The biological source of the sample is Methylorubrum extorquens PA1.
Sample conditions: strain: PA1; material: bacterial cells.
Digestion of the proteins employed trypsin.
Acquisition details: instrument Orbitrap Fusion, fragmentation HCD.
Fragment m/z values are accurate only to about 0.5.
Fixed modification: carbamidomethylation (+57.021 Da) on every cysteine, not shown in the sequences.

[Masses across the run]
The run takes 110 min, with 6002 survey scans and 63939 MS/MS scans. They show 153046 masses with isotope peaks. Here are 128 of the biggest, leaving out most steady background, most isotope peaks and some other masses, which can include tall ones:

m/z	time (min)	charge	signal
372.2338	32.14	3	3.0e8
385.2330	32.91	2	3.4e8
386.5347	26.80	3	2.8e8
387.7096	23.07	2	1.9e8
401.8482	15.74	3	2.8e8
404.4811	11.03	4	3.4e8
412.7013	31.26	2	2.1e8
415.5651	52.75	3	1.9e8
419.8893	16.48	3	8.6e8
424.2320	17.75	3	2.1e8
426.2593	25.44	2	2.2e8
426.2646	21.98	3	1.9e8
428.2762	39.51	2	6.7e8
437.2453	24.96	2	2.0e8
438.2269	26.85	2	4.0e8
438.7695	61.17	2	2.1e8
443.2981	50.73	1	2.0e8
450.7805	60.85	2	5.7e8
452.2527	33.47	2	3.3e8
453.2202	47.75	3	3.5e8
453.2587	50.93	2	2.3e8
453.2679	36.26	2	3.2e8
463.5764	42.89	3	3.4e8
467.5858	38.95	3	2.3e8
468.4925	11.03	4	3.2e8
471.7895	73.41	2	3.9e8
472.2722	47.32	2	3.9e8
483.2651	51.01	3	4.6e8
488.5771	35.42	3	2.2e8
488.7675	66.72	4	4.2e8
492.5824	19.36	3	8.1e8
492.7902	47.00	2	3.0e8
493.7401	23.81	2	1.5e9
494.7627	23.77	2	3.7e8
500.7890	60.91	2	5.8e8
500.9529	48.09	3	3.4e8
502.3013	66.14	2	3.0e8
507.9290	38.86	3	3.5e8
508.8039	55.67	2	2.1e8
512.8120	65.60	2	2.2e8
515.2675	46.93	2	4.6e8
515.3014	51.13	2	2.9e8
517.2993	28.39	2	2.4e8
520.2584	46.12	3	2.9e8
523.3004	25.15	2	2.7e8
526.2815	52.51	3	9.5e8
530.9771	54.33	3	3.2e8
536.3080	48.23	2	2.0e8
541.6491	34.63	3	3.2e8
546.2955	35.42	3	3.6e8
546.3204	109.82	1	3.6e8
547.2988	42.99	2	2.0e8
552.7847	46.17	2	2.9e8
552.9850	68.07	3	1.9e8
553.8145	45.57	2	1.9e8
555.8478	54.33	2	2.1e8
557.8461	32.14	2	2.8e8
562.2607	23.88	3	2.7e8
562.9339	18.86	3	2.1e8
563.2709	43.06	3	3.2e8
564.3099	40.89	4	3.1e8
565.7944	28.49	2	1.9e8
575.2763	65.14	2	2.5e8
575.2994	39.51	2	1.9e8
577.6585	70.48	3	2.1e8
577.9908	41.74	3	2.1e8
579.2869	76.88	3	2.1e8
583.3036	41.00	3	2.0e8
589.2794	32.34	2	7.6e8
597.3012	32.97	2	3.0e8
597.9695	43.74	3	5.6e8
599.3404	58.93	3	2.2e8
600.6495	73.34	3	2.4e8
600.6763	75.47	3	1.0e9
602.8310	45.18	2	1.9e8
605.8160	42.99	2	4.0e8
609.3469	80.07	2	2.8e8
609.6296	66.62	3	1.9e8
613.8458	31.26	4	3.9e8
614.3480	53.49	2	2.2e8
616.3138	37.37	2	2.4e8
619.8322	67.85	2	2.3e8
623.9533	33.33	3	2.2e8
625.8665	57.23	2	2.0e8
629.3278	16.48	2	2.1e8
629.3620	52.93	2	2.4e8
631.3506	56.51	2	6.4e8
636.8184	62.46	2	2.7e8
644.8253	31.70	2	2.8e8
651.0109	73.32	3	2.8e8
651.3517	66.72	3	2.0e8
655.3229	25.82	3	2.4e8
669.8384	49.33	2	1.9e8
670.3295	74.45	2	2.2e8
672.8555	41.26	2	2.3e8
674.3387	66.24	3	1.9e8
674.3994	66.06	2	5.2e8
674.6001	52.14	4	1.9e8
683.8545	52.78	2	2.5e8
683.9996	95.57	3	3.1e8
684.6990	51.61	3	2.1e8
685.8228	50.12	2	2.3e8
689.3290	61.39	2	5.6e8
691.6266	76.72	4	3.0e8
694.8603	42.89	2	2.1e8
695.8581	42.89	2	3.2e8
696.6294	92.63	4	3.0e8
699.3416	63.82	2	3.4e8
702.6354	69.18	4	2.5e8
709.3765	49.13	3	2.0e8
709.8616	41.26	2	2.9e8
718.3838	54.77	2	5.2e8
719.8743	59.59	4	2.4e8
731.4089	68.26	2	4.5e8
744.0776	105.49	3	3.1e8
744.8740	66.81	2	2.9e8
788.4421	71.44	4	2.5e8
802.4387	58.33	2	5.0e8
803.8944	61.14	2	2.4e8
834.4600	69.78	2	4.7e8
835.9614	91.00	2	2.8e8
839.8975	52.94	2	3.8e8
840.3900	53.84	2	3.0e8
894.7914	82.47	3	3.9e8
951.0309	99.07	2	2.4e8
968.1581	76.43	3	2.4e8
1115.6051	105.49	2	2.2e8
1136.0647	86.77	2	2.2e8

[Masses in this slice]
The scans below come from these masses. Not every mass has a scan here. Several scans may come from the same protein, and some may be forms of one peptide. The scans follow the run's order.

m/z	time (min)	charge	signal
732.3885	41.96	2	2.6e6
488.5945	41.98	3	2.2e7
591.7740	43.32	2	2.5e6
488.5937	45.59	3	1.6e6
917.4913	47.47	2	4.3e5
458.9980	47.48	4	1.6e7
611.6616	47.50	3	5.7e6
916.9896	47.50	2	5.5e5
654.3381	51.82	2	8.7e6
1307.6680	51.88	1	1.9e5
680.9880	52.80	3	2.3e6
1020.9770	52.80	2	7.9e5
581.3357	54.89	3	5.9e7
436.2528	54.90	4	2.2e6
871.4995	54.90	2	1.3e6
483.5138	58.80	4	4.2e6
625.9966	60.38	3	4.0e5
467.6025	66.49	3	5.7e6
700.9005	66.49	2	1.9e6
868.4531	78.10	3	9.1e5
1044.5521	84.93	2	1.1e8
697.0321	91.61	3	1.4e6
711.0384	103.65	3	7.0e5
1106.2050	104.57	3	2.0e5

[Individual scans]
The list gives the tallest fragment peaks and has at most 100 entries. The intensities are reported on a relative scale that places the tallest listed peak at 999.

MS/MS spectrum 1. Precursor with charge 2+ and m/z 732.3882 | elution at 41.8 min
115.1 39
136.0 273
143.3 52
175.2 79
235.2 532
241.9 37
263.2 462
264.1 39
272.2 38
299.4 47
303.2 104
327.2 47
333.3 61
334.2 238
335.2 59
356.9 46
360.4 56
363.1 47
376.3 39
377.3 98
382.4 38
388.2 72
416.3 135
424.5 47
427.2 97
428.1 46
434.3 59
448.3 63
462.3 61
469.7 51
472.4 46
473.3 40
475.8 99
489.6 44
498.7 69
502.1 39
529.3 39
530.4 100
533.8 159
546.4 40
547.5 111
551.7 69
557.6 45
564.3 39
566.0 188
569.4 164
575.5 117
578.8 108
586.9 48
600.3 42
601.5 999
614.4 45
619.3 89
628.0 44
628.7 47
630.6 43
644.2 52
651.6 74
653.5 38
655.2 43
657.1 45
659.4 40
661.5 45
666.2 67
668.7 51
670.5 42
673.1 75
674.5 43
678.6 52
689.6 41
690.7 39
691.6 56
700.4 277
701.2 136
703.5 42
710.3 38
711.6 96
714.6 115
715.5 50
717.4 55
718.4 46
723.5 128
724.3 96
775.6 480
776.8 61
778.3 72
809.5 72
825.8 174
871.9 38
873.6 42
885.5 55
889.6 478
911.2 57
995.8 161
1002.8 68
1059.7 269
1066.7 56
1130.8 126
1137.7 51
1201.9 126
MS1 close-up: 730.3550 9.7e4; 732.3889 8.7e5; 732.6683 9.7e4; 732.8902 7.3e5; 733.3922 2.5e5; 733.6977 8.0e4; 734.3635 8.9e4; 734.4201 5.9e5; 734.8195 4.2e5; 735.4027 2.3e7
Fragment assignments: 175.2 -> y1, 303.2 -> y2, 416.3 -> y3, 678.6 -> y5, 775.6 -> y6, 889.6 -> y7, 1059.7 -> y9, 530.4 -> y9^2+, 1130.8 -> y10, 566.0 -> y10^2+, 1201.9 -> y11, 601.5 -> y11^2+, 263.2 -> b2, 334.2 -> b3, 462.3 -> b5, 575.5 -> b6, 689.6 -> b7, 235.2 -> a2, 377.3 -> a4, 434.3 -> a5, 547.5 -> a6, 723.5 -> precursor-H2O^2+, 776.8 -> y6 iso1
Best hit: YVAAGINPM[Oxidation]DLKR (firm, 99%)

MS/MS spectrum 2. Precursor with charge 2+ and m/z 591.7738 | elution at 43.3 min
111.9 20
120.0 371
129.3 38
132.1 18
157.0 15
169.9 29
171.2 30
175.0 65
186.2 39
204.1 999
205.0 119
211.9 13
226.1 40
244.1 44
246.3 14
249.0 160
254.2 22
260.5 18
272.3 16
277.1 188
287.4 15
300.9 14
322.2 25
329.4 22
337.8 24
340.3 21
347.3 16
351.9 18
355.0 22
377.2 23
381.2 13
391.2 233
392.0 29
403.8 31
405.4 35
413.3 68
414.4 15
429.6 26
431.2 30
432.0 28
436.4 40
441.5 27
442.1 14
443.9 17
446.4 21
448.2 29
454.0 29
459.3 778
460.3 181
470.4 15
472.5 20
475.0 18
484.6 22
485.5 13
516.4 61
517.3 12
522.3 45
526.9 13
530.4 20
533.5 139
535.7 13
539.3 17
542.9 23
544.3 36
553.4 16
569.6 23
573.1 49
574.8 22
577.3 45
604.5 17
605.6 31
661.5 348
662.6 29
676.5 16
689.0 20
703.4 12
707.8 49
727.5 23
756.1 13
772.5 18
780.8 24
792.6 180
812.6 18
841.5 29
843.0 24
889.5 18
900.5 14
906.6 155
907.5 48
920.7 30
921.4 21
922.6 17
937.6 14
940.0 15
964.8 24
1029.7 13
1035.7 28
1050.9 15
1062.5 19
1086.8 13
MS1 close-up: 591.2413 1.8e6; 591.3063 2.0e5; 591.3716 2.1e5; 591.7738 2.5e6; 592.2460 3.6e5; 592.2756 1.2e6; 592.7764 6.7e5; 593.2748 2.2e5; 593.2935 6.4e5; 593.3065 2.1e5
Fragment assignments: 405.4 -> y3, 533.5 -> y4, 661.5 -> y6, 792.6 -> y7, 906.6 -> y8, 1035.7 -> y9, 277.1 -> b2, 391.2 -> b3, 522.3 -> b4, 516.4 -> y4-NH3, 249.0 -> a2, 392.0 -> b3 iso1, 517.3 -> y4-NH3 iso1, 662.6 -> y6 iso1, 907.5 -> y8 iso1
Best hit: FENMGAQMVR (firm, 99%)

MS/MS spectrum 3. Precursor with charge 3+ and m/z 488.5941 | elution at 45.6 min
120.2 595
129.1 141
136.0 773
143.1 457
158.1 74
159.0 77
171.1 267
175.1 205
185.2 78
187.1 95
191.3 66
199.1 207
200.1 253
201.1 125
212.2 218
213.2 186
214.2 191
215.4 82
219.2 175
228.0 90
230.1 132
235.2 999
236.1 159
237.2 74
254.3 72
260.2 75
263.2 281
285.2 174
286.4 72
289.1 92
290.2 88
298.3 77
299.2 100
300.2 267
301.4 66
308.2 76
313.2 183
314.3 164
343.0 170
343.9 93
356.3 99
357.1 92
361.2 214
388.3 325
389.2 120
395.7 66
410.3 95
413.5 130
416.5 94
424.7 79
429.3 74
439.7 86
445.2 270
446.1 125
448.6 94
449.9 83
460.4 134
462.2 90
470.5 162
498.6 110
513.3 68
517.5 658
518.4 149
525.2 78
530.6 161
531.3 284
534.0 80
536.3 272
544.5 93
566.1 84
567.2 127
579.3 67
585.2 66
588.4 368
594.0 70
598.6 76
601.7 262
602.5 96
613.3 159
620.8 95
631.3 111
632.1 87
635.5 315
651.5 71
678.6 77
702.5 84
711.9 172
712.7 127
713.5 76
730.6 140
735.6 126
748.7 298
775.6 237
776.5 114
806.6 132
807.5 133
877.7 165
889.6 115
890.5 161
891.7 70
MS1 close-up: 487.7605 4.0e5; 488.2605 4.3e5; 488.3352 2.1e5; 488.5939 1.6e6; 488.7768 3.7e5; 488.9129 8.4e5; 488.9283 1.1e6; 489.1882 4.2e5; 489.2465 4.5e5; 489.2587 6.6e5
Same neutral mass as scan 1, at another charge, but 4 min later. The peaks in common include that scan's b2, b5, y1, y3, y9^2+, y10^2+ and y11^2+.
Fragment assignments: 175.1 -> y1, 416.5 -> y3, 531.3 -> y4, 388.3 -> y6^2+, 530.6 -> y9^2+, 566.1 -> y10^2+, 601.7 -> y11^2+, 263.2 -> b2, 462.2 -> b5, 158.1 -> y1-NH3, 513.3 -> y4-H2O, 235.2 -> a2, 136.0 -> imm. Y
Best hit: YVAAGINPM[Oxidation]DLKR (firm, 99%)

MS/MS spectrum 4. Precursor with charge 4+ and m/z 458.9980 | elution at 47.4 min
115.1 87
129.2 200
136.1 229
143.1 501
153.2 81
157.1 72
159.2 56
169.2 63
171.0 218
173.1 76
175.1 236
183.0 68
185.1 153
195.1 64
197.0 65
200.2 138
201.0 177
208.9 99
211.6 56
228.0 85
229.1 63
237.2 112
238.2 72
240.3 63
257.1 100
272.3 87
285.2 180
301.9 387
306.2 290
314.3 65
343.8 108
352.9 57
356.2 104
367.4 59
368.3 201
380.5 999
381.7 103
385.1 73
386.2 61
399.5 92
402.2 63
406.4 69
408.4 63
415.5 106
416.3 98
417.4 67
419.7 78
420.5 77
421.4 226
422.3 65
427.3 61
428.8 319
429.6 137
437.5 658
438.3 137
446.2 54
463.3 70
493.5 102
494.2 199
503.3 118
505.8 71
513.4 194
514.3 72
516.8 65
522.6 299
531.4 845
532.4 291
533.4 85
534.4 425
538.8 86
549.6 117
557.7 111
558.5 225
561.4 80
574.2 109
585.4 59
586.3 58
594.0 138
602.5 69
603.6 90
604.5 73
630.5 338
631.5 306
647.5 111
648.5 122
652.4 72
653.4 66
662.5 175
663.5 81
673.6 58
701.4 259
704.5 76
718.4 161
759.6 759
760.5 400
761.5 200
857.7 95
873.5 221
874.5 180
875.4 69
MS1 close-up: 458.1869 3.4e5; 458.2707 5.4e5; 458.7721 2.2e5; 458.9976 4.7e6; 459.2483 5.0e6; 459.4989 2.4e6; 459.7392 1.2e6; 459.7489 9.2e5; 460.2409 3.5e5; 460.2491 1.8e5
Fragment assignments: 175.1 -> y1, 208.9 -> y3^2+, 531.4 -> y4, 662.5 -> y5, 759.6 -> y6, 380.5 -> y6^2+, 873.5 -> y7, 437.5 -> y7^2+, 494.2 -> y8^2+, 522.6 -> y9^2+, 648.5 -> b6, 169.2 -> b2-H2O, 368.3 -> b4-H2O, 701.4 -> b7-H2O, 159.2 -> a2, 513.4 -> y4-H2O or y9-H2O^2+, 136.1 -> imm. Y, 532.4 -> y4 iso1, 663.5 -> y5 iso1, 760.5 -> y6 iso1
Best hit: EGAKYVAAGINPMDLKR (firm, 99%)

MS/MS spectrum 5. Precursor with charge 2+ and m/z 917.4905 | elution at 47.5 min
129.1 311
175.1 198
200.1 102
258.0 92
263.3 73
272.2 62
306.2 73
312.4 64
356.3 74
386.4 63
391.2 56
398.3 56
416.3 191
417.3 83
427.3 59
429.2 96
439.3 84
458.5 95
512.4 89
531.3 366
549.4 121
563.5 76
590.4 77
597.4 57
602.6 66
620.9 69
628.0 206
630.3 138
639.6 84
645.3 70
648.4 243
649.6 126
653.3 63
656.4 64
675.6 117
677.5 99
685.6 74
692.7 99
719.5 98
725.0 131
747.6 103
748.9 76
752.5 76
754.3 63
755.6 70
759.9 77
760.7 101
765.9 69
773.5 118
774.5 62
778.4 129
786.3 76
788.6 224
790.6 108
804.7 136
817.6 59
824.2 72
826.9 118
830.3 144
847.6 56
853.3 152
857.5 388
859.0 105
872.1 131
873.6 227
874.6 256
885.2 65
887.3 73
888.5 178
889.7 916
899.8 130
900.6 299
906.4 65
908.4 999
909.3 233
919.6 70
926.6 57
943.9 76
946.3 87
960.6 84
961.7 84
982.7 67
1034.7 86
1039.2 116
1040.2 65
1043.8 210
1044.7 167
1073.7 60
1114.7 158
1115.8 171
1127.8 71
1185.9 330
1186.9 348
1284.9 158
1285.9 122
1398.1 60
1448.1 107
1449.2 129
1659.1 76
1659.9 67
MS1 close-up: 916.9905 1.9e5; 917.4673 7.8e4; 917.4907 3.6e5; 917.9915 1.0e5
Fragment assignments: 175.1 -> y1, 416.3 -> y3, 531.3 -> y4, 873.6 -> y7, 1043.8 -> y9, 1114.7 -> y10, 1185.9 -> y11, 1284.9 -> y12, 788.6 -> y14^2+, 824.2 -> y15^2+, 258.0 -> b3, 386.4 -> b4, 549.4 -> b5, 648.4 -> b6, 719.5 -> b7, 790.6 -> b8, 847.6 -> b9, 960.6 -> b10, 1659.1 -> b16, 398.3 -> y3-H2O, 645.3 -> y5-NH3, 630.3 -> b6-H2O, 773.5 -> b8-NH3, 830.3 -> b9-NH3 or b16^2+, 908.4 -> precursor-H2O^2+, 649.6 -> b6 iso1, 774.5 -> b8-NH3 iso1, 1044.7 -> y9 iso1, 1285.9 -> y12 iso1, 1659.9 -> b16 iso1
Best hit: EGAKYVAAGINPMDLKR via the M+1 peak (firm, 98%)

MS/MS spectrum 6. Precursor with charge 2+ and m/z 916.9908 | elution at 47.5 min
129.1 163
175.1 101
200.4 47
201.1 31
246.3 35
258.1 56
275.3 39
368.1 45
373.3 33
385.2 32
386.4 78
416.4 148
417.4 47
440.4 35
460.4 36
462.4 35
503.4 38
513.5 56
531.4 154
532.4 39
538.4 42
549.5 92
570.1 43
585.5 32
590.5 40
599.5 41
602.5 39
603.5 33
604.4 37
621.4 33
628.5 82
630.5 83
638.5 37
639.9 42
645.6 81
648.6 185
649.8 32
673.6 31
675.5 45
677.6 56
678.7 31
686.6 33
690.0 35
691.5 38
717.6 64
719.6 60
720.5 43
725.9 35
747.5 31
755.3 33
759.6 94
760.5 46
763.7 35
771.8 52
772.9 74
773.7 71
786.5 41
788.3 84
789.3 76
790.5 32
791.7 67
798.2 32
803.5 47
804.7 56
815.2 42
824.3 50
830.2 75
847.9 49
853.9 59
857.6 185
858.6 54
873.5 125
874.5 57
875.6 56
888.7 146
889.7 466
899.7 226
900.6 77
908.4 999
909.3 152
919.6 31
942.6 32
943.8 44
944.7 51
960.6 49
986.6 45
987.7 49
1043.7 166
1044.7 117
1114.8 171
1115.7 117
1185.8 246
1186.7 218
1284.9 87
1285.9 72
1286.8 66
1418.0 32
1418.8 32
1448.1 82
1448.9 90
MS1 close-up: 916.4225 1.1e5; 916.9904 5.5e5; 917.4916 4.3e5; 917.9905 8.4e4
The same neutral mass as scan 4, in a different charge state and at about the same time. The peaks in common include scan 4's b6, y1, y6 and y7.
Fragment assignments: 175.1 -> y1, 416.4 -> y3, 759.6 -> y6, 873.5 -> y7, 986.6 -> y8, 1043.7 -> y9, 1114.8 -> y10, 1185.8 -> y11, 1284.9 -> y12, 1448.1 -> y13, 386.4 -> b4, 549.5 -> b5, 648.6 -> b6, 719.6 -> b7, 960.6 -> b10, 645.6 -> y5-NH3, 630.5 -> b6-H2O, 773.7 -> b8-NH3, 942.6 -> b10-H2O, 943.8 -> b10-NH3, 691.5 -> a7, 531.4 -> y4 or b5-H2O, 908.4 -> precursor-H2O^2+, 417.4 -> y3 iso1, 649.8 -> b6 iso1, 760.5 -> y6 iso1, 874.5 -> y7 iso1, 1044.7 -> y9 iso1, 1115.7 -> y10 iso1, 1186.7 -> y11 iso1
Best hit: EGAKYVAAGINPMDLKR (firm, 99%)

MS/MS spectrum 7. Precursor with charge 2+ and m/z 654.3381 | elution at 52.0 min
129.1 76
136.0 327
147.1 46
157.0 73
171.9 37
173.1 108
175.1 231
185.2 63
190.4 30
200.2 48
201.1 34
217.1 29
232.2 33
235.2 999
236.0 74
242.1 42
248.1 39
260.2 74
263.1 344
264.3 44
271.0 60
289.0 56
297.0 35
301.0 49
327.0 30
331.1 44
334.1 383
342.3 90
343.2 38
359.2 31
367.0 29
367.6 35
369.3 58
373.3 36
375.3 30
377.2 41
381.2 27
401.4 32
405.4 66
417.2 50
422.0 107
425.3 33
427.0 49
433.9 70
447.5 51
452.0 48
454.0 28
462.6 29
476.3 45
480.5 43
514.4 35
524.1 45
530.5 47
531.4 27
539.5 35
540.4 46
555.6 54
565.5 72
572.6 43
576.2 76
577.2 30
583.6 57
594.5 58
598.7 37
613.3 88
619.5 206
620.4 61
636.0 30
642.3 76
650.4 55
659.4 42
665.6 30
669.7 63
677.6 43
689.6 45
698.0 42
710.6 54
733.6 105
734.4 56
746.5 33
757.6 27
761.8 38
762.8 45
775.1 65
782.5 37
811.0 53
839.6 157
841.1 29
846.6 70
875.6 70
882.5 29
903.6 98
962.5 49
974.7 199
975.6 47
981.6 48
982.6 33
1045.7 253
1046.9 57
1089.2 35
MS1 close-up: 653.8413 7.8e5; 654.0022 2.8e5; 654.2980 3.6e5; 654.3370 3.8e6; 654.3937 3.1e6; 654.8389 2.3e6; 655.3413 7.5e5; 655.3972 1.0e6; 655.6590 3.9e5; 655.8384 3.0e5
Relative to scan 3, the neutral mass is about 156.10 Da lighter. Recurring here: scan 3's b2. Shifted by that mass: scan 3's y3 to 260.2 (y2 here), y4 to 375.3 (y3 here).
Fragment assignments: 147.1 -> y1, 260.2 -> y2, 375.3 -> y3, 619.5 -> y5, 733.6 -> y6, 846.6 -> y7, 903.6 -> y8, 974.7 -> y9, 1045.7 -> y10, 263.1 -> b2, 334.1 -> b3, 405.4 -> b4, 689.6 -> b7, 235.2 -> a2, 620.4 -> y5 iso1, 734.4 -> y6 iso1, 975.6 -> y9 iso1
Best hit: YVAAGINPM[Oxidation]DLK (firm, 99%)

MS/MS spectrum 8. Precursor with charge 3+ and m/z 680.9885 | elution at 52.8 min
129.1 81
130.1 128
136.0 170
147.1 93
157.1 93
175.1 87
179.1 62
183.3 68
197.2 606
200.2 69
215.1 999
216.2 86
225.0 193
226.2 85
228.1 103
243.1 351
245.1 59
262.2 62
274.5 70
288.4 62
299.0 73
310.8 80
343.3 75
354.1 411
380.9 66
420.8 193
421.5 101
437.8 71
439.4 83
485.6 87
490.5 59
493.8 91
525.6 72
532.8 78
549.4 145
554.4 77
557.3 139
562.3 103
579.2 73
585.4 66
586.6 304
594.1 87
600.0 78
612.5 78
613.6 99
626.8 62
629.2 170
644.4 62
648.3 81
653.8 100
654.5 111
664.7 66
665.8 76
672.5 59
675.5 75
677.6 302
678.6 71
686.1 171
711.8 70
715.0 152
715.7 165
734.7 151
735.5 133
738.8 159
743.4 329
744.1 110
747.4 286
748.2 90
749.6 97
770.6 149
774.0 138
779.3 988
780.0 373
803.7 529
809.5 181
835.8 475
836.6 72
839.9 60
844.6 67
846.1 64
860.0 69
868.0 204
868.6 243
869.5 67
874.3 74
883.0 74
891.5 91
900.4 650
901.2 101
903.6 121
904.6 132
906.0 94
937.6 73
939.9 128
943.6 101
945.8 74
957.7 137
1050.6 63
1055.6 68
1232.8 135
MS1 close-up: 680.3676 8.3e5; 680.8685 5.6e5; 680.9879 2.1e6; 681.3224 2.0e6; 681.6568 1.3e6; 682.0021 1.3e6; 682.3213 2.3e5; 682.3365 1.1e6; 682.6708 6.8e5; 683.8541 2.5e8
Fragment assignments: 175.1 -> y1, 549.4 -> y4, 310.8 -> y5^2+, 677.6 -> y6, 686.1 -> y11^2+, 743.4 -> y12^2+, 779.3 -> y13^2+, 835.8 -> y14^2+, 900.4 -> y15^2+, 243.1 -> b2, 157.1 -> y1-H2O, 354.1 -> b3-H2O, 215.1 -> a2, 678.6 -> y6 iso1
Best hit: EIELADRFENM[Oxidation]GAQM[Oxidation]VR (firm, 99%)

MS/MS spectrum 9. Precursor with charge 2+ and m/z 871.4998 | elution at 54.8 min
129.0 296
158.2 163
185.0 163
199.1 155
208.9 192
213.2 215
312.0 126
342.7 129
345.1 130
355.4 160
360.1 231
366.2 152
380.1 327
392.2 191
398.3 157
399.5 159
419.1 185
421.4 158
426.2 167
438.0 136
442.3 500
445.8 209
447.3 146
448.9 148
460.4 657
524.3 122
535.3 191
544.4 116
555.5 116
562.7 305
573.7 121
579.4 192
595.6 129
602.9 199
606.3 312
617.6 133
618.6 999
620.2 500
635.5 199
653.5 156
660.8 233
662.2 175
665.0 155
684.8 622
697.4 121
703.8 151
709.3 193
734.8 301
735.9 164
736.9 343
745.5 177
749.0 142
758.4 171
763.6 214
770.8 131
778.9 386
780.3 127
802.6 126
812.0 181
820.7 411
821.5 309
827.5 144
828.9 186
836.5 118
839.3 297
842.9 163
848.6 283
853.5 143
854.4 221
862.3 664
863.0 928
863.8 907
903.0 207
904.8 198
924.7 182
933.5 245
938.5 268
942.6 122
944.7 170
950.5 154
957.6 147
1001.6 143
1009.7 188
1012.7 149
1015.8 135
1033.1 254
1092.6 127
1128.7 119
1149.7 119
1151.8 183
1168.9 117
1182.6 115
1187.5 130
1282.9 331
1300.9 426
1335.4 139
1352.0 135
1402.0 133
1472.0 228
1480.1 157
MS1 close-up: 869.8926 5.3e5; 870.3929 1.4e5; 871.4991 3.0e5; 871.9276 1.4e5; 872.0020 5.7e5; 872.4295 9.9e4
Fragment assignments: 460.4 -> y4, 802.6 -> y7, 944.7 -> y9, 1015.8 -> y10, 1300.9 -> y13, 442.3 -> b4, 555.5 -> b5, 1282.9 -> b13, 158.2 -> y1-NH3, 1149.7 -> b12-H2O, 862.3 -> precursor-H2O^2+
Best hit: RGIDLATAAAVKDITAR (good, 90%)

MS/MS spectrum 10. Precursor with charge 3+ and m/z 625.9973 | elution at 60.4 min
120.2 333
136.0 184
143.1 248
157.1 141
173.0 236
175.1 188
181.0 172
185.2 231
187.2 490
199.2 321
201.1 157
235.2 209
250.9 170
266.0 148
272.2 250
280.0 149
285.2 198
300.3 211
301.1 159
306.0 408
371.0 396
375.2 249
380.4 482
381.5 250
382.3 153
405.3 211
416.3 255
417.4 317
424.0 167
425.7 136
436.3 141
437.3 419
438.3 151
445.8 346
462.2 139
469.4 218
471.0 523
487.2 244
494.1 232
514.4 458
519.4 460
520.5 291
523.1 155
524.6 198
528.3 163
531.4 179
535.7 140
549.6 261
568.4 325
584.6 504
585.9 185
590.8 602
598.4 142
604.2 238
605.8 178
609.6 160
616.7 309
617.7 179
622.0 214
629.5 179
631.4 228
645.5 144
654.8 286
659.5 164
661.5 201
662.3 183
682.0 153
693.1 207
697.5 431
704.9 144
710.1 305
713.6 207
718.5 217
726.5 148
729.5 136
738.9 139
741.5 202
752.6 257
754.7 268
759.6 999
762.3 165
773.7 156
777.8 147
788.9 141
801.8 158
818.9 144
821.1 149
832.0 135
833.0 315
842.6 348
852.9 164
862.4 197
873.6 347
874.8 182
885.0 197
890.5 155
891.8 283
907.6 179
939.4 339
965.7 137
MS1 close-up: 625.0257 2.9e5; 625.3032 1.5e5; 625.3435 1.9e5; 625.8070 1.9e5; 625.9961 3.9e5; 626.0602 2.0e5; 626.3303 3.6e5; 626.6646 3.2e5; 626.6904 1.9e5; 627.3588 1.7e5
Against scan 6, this peptide measures about 43.00 Da heavier. The peaks in common include scan 6's y1, y3, y6 and y7.
Fragment assignments: 175.1 -> y1, 416.3 -> y3, 531.4 -> y4, 759.6 -> y6, 380.4 -> y6^2+, 873.6 -> y7, 852.9 -> y16^2+, 417.4 -> b8^2+, 890.5 -> b9, 445.8 -> b9^2+, 568.4 -> b16^3+, 136.0 -> imm. Y, 874.8 -> y7 iso1
Best hit: [Carbamyl]-EGAKYVAAGINPMDLKR (fair, 75%); or another sequence or form (speculative, 25%)

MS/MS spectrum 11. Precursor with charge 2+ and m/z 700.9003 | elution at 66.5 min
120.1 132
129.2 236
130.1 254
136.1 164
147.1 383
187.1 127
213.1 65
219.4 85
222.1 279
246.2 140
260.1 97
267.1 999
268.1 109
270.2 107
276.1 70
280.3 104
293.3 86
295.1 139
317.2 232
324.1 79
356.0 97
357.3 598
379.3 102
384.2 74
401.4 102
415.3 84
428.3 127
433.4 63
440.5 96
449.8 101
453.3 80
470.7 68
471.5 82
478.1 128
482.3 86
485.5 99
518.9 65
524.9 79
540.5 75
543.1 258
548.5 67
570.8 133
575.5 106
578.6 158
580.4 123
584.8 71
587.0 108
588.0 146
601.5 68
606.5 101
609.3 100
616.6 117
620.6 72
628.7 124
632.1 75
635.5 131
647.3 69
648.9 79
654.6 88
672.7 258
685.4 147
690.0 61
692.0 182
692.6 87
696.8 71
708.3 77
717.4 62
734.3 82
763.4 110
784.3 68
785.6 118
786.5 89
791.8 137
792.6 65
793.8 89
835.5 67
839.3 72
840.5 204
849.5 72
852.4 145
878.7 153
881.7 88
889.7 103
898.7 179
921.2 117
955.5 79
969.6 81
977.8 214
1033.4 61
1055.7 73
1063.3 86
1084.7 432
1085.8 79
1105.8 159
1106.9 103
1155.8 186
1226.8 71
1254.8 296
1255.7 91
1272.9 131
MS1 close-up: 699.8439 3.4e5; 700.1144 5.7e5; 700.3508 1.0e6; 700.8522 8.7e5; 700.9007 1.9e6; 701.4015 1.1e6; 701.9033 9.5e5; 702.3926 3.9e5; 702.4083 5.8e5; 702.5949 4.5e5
Fragment assignments: 147.1 -> y1, 246.2 -> y2, 317.2 -> y3, 635.5 -> y12^2+, 401.4 -> b3, 785.6 -> b7, 898.7 -> b8, 969.6 -> b9, 1084.7 -> b10, 1155.8 -> b11, 1254.8 -> b12, 129.2 -> y1-H2O, 130.1 -> y1-NH3, 415.3 -> y4-NH3, 384.2 -> b3-NH3, 540.5 -> b5-NH3, 1226.8 -> a12, 692.0 -> precursor-H2O^2+, 1085.8 -> b10 iso1, 1255.7 -> b12 iso1
Best hit: MLRGVDILADAVK (firm, 99%)

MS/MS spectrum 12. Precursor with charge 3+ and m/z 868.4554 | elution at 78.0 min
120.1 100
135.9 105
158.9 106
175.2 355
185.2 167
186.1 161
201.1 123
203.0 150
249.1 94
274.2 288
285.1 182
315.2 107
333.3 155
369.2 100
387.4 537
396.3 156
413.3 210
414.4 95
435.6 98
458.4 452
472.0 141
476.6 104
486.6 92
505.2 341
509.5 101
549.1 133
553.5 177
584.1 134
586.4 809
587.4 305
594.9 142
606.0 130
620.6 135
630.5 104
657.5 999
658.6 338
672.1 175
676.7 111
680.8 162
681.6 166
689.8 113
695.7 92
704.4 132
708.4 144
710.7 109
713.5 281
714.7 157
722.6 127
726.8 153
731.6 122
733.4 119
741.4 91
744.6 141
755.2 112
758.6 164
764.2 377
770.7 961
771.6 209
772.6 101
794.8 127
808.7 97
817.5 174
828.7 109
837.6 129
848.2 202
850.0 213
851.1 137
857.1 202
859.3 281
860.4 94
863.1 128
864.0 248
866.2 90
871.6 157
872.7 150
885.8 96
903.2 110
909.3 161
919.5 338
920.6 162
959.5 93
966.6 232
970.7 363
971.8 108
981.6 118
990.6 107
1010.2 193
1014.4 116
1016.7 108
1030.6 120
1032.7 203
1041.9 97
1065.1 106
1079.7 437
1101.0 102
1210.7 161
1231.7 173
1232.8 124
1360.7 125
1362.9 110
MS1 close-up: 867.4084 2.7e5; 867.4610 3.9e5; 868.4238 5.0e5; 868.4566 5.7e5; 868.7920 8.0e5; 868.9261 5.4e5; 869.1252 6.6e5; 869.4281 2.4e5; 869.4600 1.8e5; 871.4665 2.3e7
Fragment assignments: 175.2 -> y1, 274.2 -> y2, 387.4 -> y3, 458.4 -> y4, 586.4 -> y5, 657.5 -> y6, 770.7 -> y7, 435.6 -> y8^2+, 970.7 -> y9, 1041.9 -> y10, 959.5 -> b9, 1030.6 -> b10, 630.5 -> b13^2+, 1360.7 -> b14, 680.8 -> b14^2+, 817.5 -> b17^2+, 201.1 -> a2, 369.2 -> b4-H2O or y3-H2O, 731.6 -> b7 or b15^2+, 587.4 -> y5 iso1, 658.6 -> y6 iso1, 771.6 -> y7 iso1, 971.8 -> y9 iso1
Best hit: EVASKTN[Deamidated]DIAGDGTTTATVLAQAIVR (tentative, 45%); or EVASKTN[Deamidated]DLAGDGTTTATVLAQAIVR (tentative, 45%)

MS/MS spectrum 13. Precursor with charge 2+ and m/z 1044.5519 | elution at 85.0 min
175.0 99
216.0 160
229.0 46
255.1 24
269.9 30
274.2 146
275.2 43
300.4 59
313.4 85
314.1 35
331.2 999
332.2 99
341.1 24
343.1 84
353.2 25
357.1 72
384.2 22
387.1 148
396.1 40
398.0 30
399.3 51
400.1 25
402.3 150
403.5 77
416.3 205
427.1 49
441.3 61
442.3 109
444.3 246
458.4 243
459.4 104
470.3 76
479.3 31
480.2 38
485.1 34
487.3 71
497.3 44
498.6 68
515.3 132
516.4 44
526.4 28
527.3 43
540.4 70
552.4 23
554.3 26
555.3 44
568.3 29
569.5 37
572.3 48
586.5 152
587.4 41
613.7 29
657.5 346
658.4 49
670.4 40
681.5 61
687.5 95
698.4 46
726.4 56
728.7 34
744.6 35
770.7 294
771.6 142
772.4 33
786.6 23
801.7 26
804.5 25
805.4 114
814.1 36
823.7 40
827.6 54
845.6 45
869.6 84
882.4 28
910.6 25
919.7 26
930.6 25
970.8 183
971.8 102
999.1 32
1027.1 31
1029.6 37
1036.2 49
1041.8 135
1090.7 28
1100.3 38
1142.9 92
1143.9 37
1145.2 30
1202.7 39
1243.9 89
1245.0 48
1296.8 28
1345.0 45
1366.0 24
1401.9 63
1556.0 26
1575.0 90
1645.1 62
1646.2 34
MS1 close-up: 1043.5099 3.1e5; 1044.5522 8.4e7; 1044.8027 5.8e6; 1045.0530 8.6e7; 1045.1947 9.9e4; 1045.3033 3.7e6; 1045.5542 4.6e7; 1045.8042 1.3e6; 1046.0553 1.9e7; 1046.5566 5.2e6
Fragment assignments: 175.0 -> y1, 274.2 -> y2, 387.1 -> y3, 458.4 -> y4, 586.5 -> y5, 657.5 -> y6, 770.7 -> y7, 869.6 -> y8, 970.8 -> y9, 1041.8 -> y10, 1142.9 -> y11, 1243.9 -> y12, 1345.0 -> y13, 1401.9 -> y14, 216.0 -> b2, 331.2 -> b3, 444.3 -> b4, 515.3 -> b5, 572.3 -> b6, 687.5 -> b7, 744.6 -> b8, 845.6 -> b9, 569.5 -> y5-NH3, 1556.0 -> y16-H2O, 313.4 -> b3-H2O, 314.1 -> b3-NH3, 497.3 -> b5-H2O, 554.3 -> b6-H2O, 555.3 -> b6-NH3, 670.4 -> b7-NH3, 726.4 -> b8-H2O, 1029.6 -> b11-H2O, 1202.7 -> b13-NH3, 416.3 -> a4, 487.3 -> a5, 459.4 -> y4 iso1, 516.4 -> b5 iso1, 587.4 -> y5 iso1, 658.4 -> y6 iso1, 771.6 -> y7 iso1, 971.8 -> y9 iso1, 1143.9 -> y11 iso1, 1245.0 -> y12 iso1
Best hit: TNDIAGDGTTTATVLAQAIVR (tentative, 50%); or TNDLAGDGTTTATVLAQAIVR (tentative, 50%)

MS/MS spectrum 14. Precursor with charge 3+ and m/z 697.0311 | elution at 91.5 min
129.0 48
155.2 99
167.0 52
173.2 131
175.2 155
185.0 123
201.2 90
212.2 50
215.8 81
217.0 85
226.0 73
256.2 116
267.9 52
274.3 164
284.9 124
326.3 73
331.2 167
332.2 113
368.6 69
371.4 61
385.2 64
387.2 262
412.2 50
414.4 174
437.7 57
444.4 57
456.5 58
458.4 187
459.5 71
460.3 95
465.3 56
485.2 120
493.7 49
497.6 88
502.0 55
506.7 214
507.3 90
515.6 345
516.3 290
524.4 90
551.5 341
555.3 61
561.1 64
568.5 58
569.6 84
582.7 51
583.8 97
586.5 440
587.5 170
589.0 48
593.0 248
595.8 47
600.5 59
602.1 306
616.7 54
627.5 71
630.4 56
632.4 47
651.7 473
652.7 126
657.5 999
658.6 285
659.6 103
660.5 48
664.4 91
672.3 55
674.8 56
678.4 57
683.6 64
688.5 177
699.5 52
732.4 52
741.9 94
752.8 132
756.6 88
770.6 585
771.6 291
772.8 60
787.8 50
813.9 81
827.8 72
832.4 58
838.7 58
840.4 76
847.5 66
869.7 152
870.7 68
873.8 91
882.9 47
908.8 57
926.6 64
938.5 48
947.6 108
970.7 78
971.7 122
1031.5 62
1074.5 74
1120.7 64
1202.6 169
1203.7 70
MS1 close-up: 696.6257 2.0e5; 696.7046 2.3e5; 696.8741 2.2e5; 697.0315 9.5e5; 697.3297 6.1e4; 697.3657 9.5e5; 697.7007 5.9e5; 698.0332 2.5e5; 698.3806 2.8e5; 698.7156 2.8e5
Fragment assignments: 175.2 -> y1, 274.3 -> y2, 387.2 -> y3, 458.4 -> y4, 586.5 -> y5, 657.5 -> y6, 770.6 -> y7, 869.7 -> y8, 970.7 -> y9, 217.0 -> b2, 516.3 -> b5, 256.2 -> y2-H2O, 568.5 -> y5-H2O, 555.3 -> b6-H2O, 465.3 -> b10-H2O^2+, 1031.5 -> b11-NH3, 551.5 -> b12-H2O^2+, 1202.6 -> b13-H2O, 602.1 -> b13-H2O^2+, 651.7 -> b14-H2O^2+, 459.5 -> y4 iso1, 587.5 -> y5 iso1, 658.6 -> y6 iso1, 771.6 -> y7 iso1, 870.7 -> y8 iso1, 1203.7 -> b13-H2O iso1
Best hit: TN[Deamidated]DIAGDGTTTATVLAQAIVR (tentative, 45%); or TN[Deamidated]DLAGDGTTTATVLAQAIVR (tentative, 45%)

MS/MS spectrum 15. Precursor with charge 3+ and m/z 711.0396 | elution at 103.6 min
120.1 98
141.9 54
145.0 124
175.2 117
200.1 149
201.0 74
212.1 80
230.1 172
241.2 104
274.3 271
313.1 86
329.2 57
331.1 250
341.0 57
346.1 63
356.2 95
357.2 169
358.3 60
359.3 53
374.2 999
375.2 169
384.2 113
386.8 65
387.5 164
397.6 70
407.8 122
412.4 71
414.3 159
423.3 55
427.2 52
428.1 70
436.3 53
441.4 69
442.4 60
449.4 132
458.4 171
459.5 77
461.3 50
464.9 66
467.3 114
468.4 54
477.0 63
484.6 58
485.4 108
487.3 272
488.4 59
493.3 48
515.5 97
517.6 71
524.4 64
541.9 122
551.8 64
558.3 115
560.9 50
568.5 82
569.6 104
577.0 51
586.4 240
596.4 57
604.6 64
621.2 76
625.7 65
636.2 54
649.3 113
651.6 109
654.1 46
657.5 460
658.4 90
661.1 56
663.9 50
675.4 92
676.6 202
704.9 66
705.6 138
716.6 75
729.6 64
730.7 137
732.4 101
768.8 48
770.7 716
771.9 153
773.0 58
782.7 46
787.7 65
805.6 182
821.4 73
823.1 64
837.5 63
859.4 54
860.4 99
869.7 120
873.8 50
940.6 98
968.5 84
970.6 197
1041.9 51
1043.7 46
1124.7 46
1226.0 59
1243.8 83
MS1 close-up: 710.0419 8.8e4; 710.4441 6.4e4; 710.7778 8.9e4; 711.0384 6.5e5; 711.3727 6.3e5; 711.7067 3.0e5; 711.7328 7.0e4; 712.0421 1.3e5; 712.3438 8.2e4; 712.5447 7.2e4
Fragment assignments: 175.2 -> y1, 274.3 -> y2, 387.5 -> y3, 458.4 -> y4, 230.1 -> y4^2+, 586.4 -> y5, 657.5 -> y6, 770.7 -> y7, 869.7 -> y8, 970.6 -> y9, 1041.9 -> y10, 1243.8 -> y12, 823.1 -> y17^2+, 145.0 -> b1, 374.2 -> b3, 487.3 -> b4, 558.3 -> b5, 837.5 -> b17^2+, 441.4 -> y4-NH3, 568.5 -> y5-H2O, 241.2 -> b2-H2O, 356.2 -> b3-H2O, 357.2 -> b3-NH3, 358.3 -> b3-NH3 iso1, 375.2 -> b3 iso1, 488.4 -> b4 iso1, 658.4 -> y6 iso1, 771.9 -> y7 iso1
Best hit: [Carbamyl]-TNDIAGDGTTTATVLAQAIVR (tentative, 45%); or [Carbamyl]-TNDLAGDGTTTATVLAQAIVR (tentative, 45%)

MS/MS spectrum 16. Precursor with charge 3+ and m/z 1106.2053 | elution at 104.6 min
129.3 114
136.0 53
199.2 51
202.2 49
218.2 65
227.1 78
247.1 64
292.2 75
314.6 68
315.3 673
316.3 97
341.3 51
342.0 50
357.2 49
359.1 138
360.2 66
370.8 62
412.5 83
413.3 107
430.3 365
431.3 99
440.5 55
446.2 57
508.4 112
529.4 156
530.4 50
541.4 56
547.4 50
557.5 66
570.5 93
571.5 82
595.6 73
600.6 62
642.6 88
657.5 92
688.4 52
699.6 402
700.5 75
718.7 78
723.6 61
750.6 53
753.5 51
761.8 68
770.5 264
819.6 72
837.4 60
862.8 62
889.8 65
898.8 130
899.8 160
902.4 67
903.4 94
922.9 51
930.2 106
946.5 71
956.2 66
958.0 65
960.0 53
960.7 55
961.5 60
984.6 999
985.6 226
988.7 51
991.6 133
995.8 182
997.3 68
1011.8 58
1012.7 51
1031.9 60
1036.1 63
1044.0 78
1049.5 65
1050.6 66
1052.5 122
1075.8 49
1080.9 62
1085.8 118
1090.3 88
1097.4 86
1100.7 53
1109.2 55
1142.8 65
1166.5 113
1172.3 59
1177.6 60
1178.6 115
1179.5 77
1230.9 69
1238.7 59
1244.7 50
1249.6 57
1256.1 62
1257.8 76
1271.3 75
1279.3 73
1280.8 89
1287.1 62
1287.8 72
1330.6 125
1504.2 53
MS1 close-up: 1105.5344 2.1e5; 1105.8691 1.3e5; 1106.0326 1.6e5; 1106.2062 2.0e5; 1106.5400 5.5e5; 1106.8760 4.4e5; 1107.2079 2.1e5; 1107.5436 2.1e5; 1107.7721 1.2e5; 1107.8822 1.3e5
Fragment assignments: 218.2 -> y2, 315.3 -> y3, 430.3 -> y4, 529.4 -> y5, 642.6 -> y6, 699.6 -> y7, 770.5 -> y8, 1011.8 -> y10, 1142.8 -> y11, 1257.8 -> y12, 1330.6 -> y24^2+, 657.5 -> b7, 899.8 -> b17^2+, 129.3 -> y1-H2O, 413.3 -> y4-NH3, 961.5 -> b10-NH3, 199.2 -> a2, 136.0 -> imm. Y, 431.3 -> y4 iso1, 530.4 -> y5 iso1, 700.5 -> y7 iso1
Best hit: ILANSSATYGFNAQTEEYVDMLQAGIVDPAK (firm, 99%)

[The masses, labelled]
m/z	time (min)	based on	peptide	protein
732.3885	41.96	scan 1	YVAAGINPM[Oxidation]DLKR	groEL
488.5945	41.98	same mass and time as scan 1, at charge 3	YVAAGINPM[Oxidation]DLKR	groEL
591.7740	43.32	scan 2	FENMGAQMVR	groEL
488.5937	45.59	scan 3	YVAAGINPM[Oxidation]DLKR	groEL
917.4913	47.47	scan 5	EGAKYVAAGINPMDLKR via the M+1 peak	groEL
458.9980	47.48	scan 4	EGAKYVAAGINPMDLKR	groEL
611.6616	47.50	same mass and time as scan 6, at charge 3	EGAKYVAAGINPMDLKR	groEL
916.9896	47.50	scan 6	EGAKYVAAGINPMDLKR	groEL
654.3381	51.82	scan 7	YVAAGINPM[Oxidation]DLK	groEL
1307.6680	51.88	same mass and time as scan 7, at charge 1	YVAAGINPM[Oxidation]DLK	groEL
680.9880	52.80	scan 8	EIELADRFENM[Oxidation]GAQM[Oxidation]VR	groEL
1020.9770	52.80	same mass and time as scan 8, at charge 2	EIELADRFENM[Oxidation]GAQM[Oxidation]VR	groEL
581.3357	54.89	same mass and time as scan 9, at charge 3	RGIDLATAAAVKDITAR	groEL
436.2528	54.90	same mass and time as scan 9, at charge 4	RGIDLATAAAVKDITAR	groEL
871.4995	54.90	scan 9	RGIDLATAAAVKDITAR	groEL
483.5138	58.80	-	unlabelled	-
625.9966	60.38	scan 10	[Carbamyl]-EGAKYVAAGINPMDLKR (uncertain)	groEL, if the peptide is right
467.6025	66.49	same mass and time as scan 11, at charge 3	MLRGVDILADAVK	groEL
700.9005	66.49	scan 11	MLRGVDILADAVK	groEL
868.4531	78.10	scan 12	EVASKTN[Deamidated]DIAGDGTTTATVLAQAIVR (I or L uncertain)	groEL
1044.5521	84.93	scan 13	TNDIAGDGTTTATVLAQAIVR (I or L uncertain)	groEL
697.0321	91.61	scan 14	TN[Deamidated]DIAGDGTTTATVLAQAIVR (I or L uncertain)	groEL
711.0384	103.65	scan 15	[Carbamyl]-TNDIAGDGTTTATVLAQAIVR (I or L uncertain)	groEL
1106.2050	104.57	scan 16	ILANSSATYGFNAQTEEYVDMLQAGIVDPAK	a variant or close relative of groEL

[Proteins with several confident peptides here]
- Scans 1, 2, 3, 4, 5, 6, 7, 8, 9, 11, 12, 13, 14, 15 and 16: 10 peptides of Chaperonin GroEL (groEL, A0A1S1NYT7, Methylorubrum extorquens) or of its close relatives. Scan 10 may belong here too.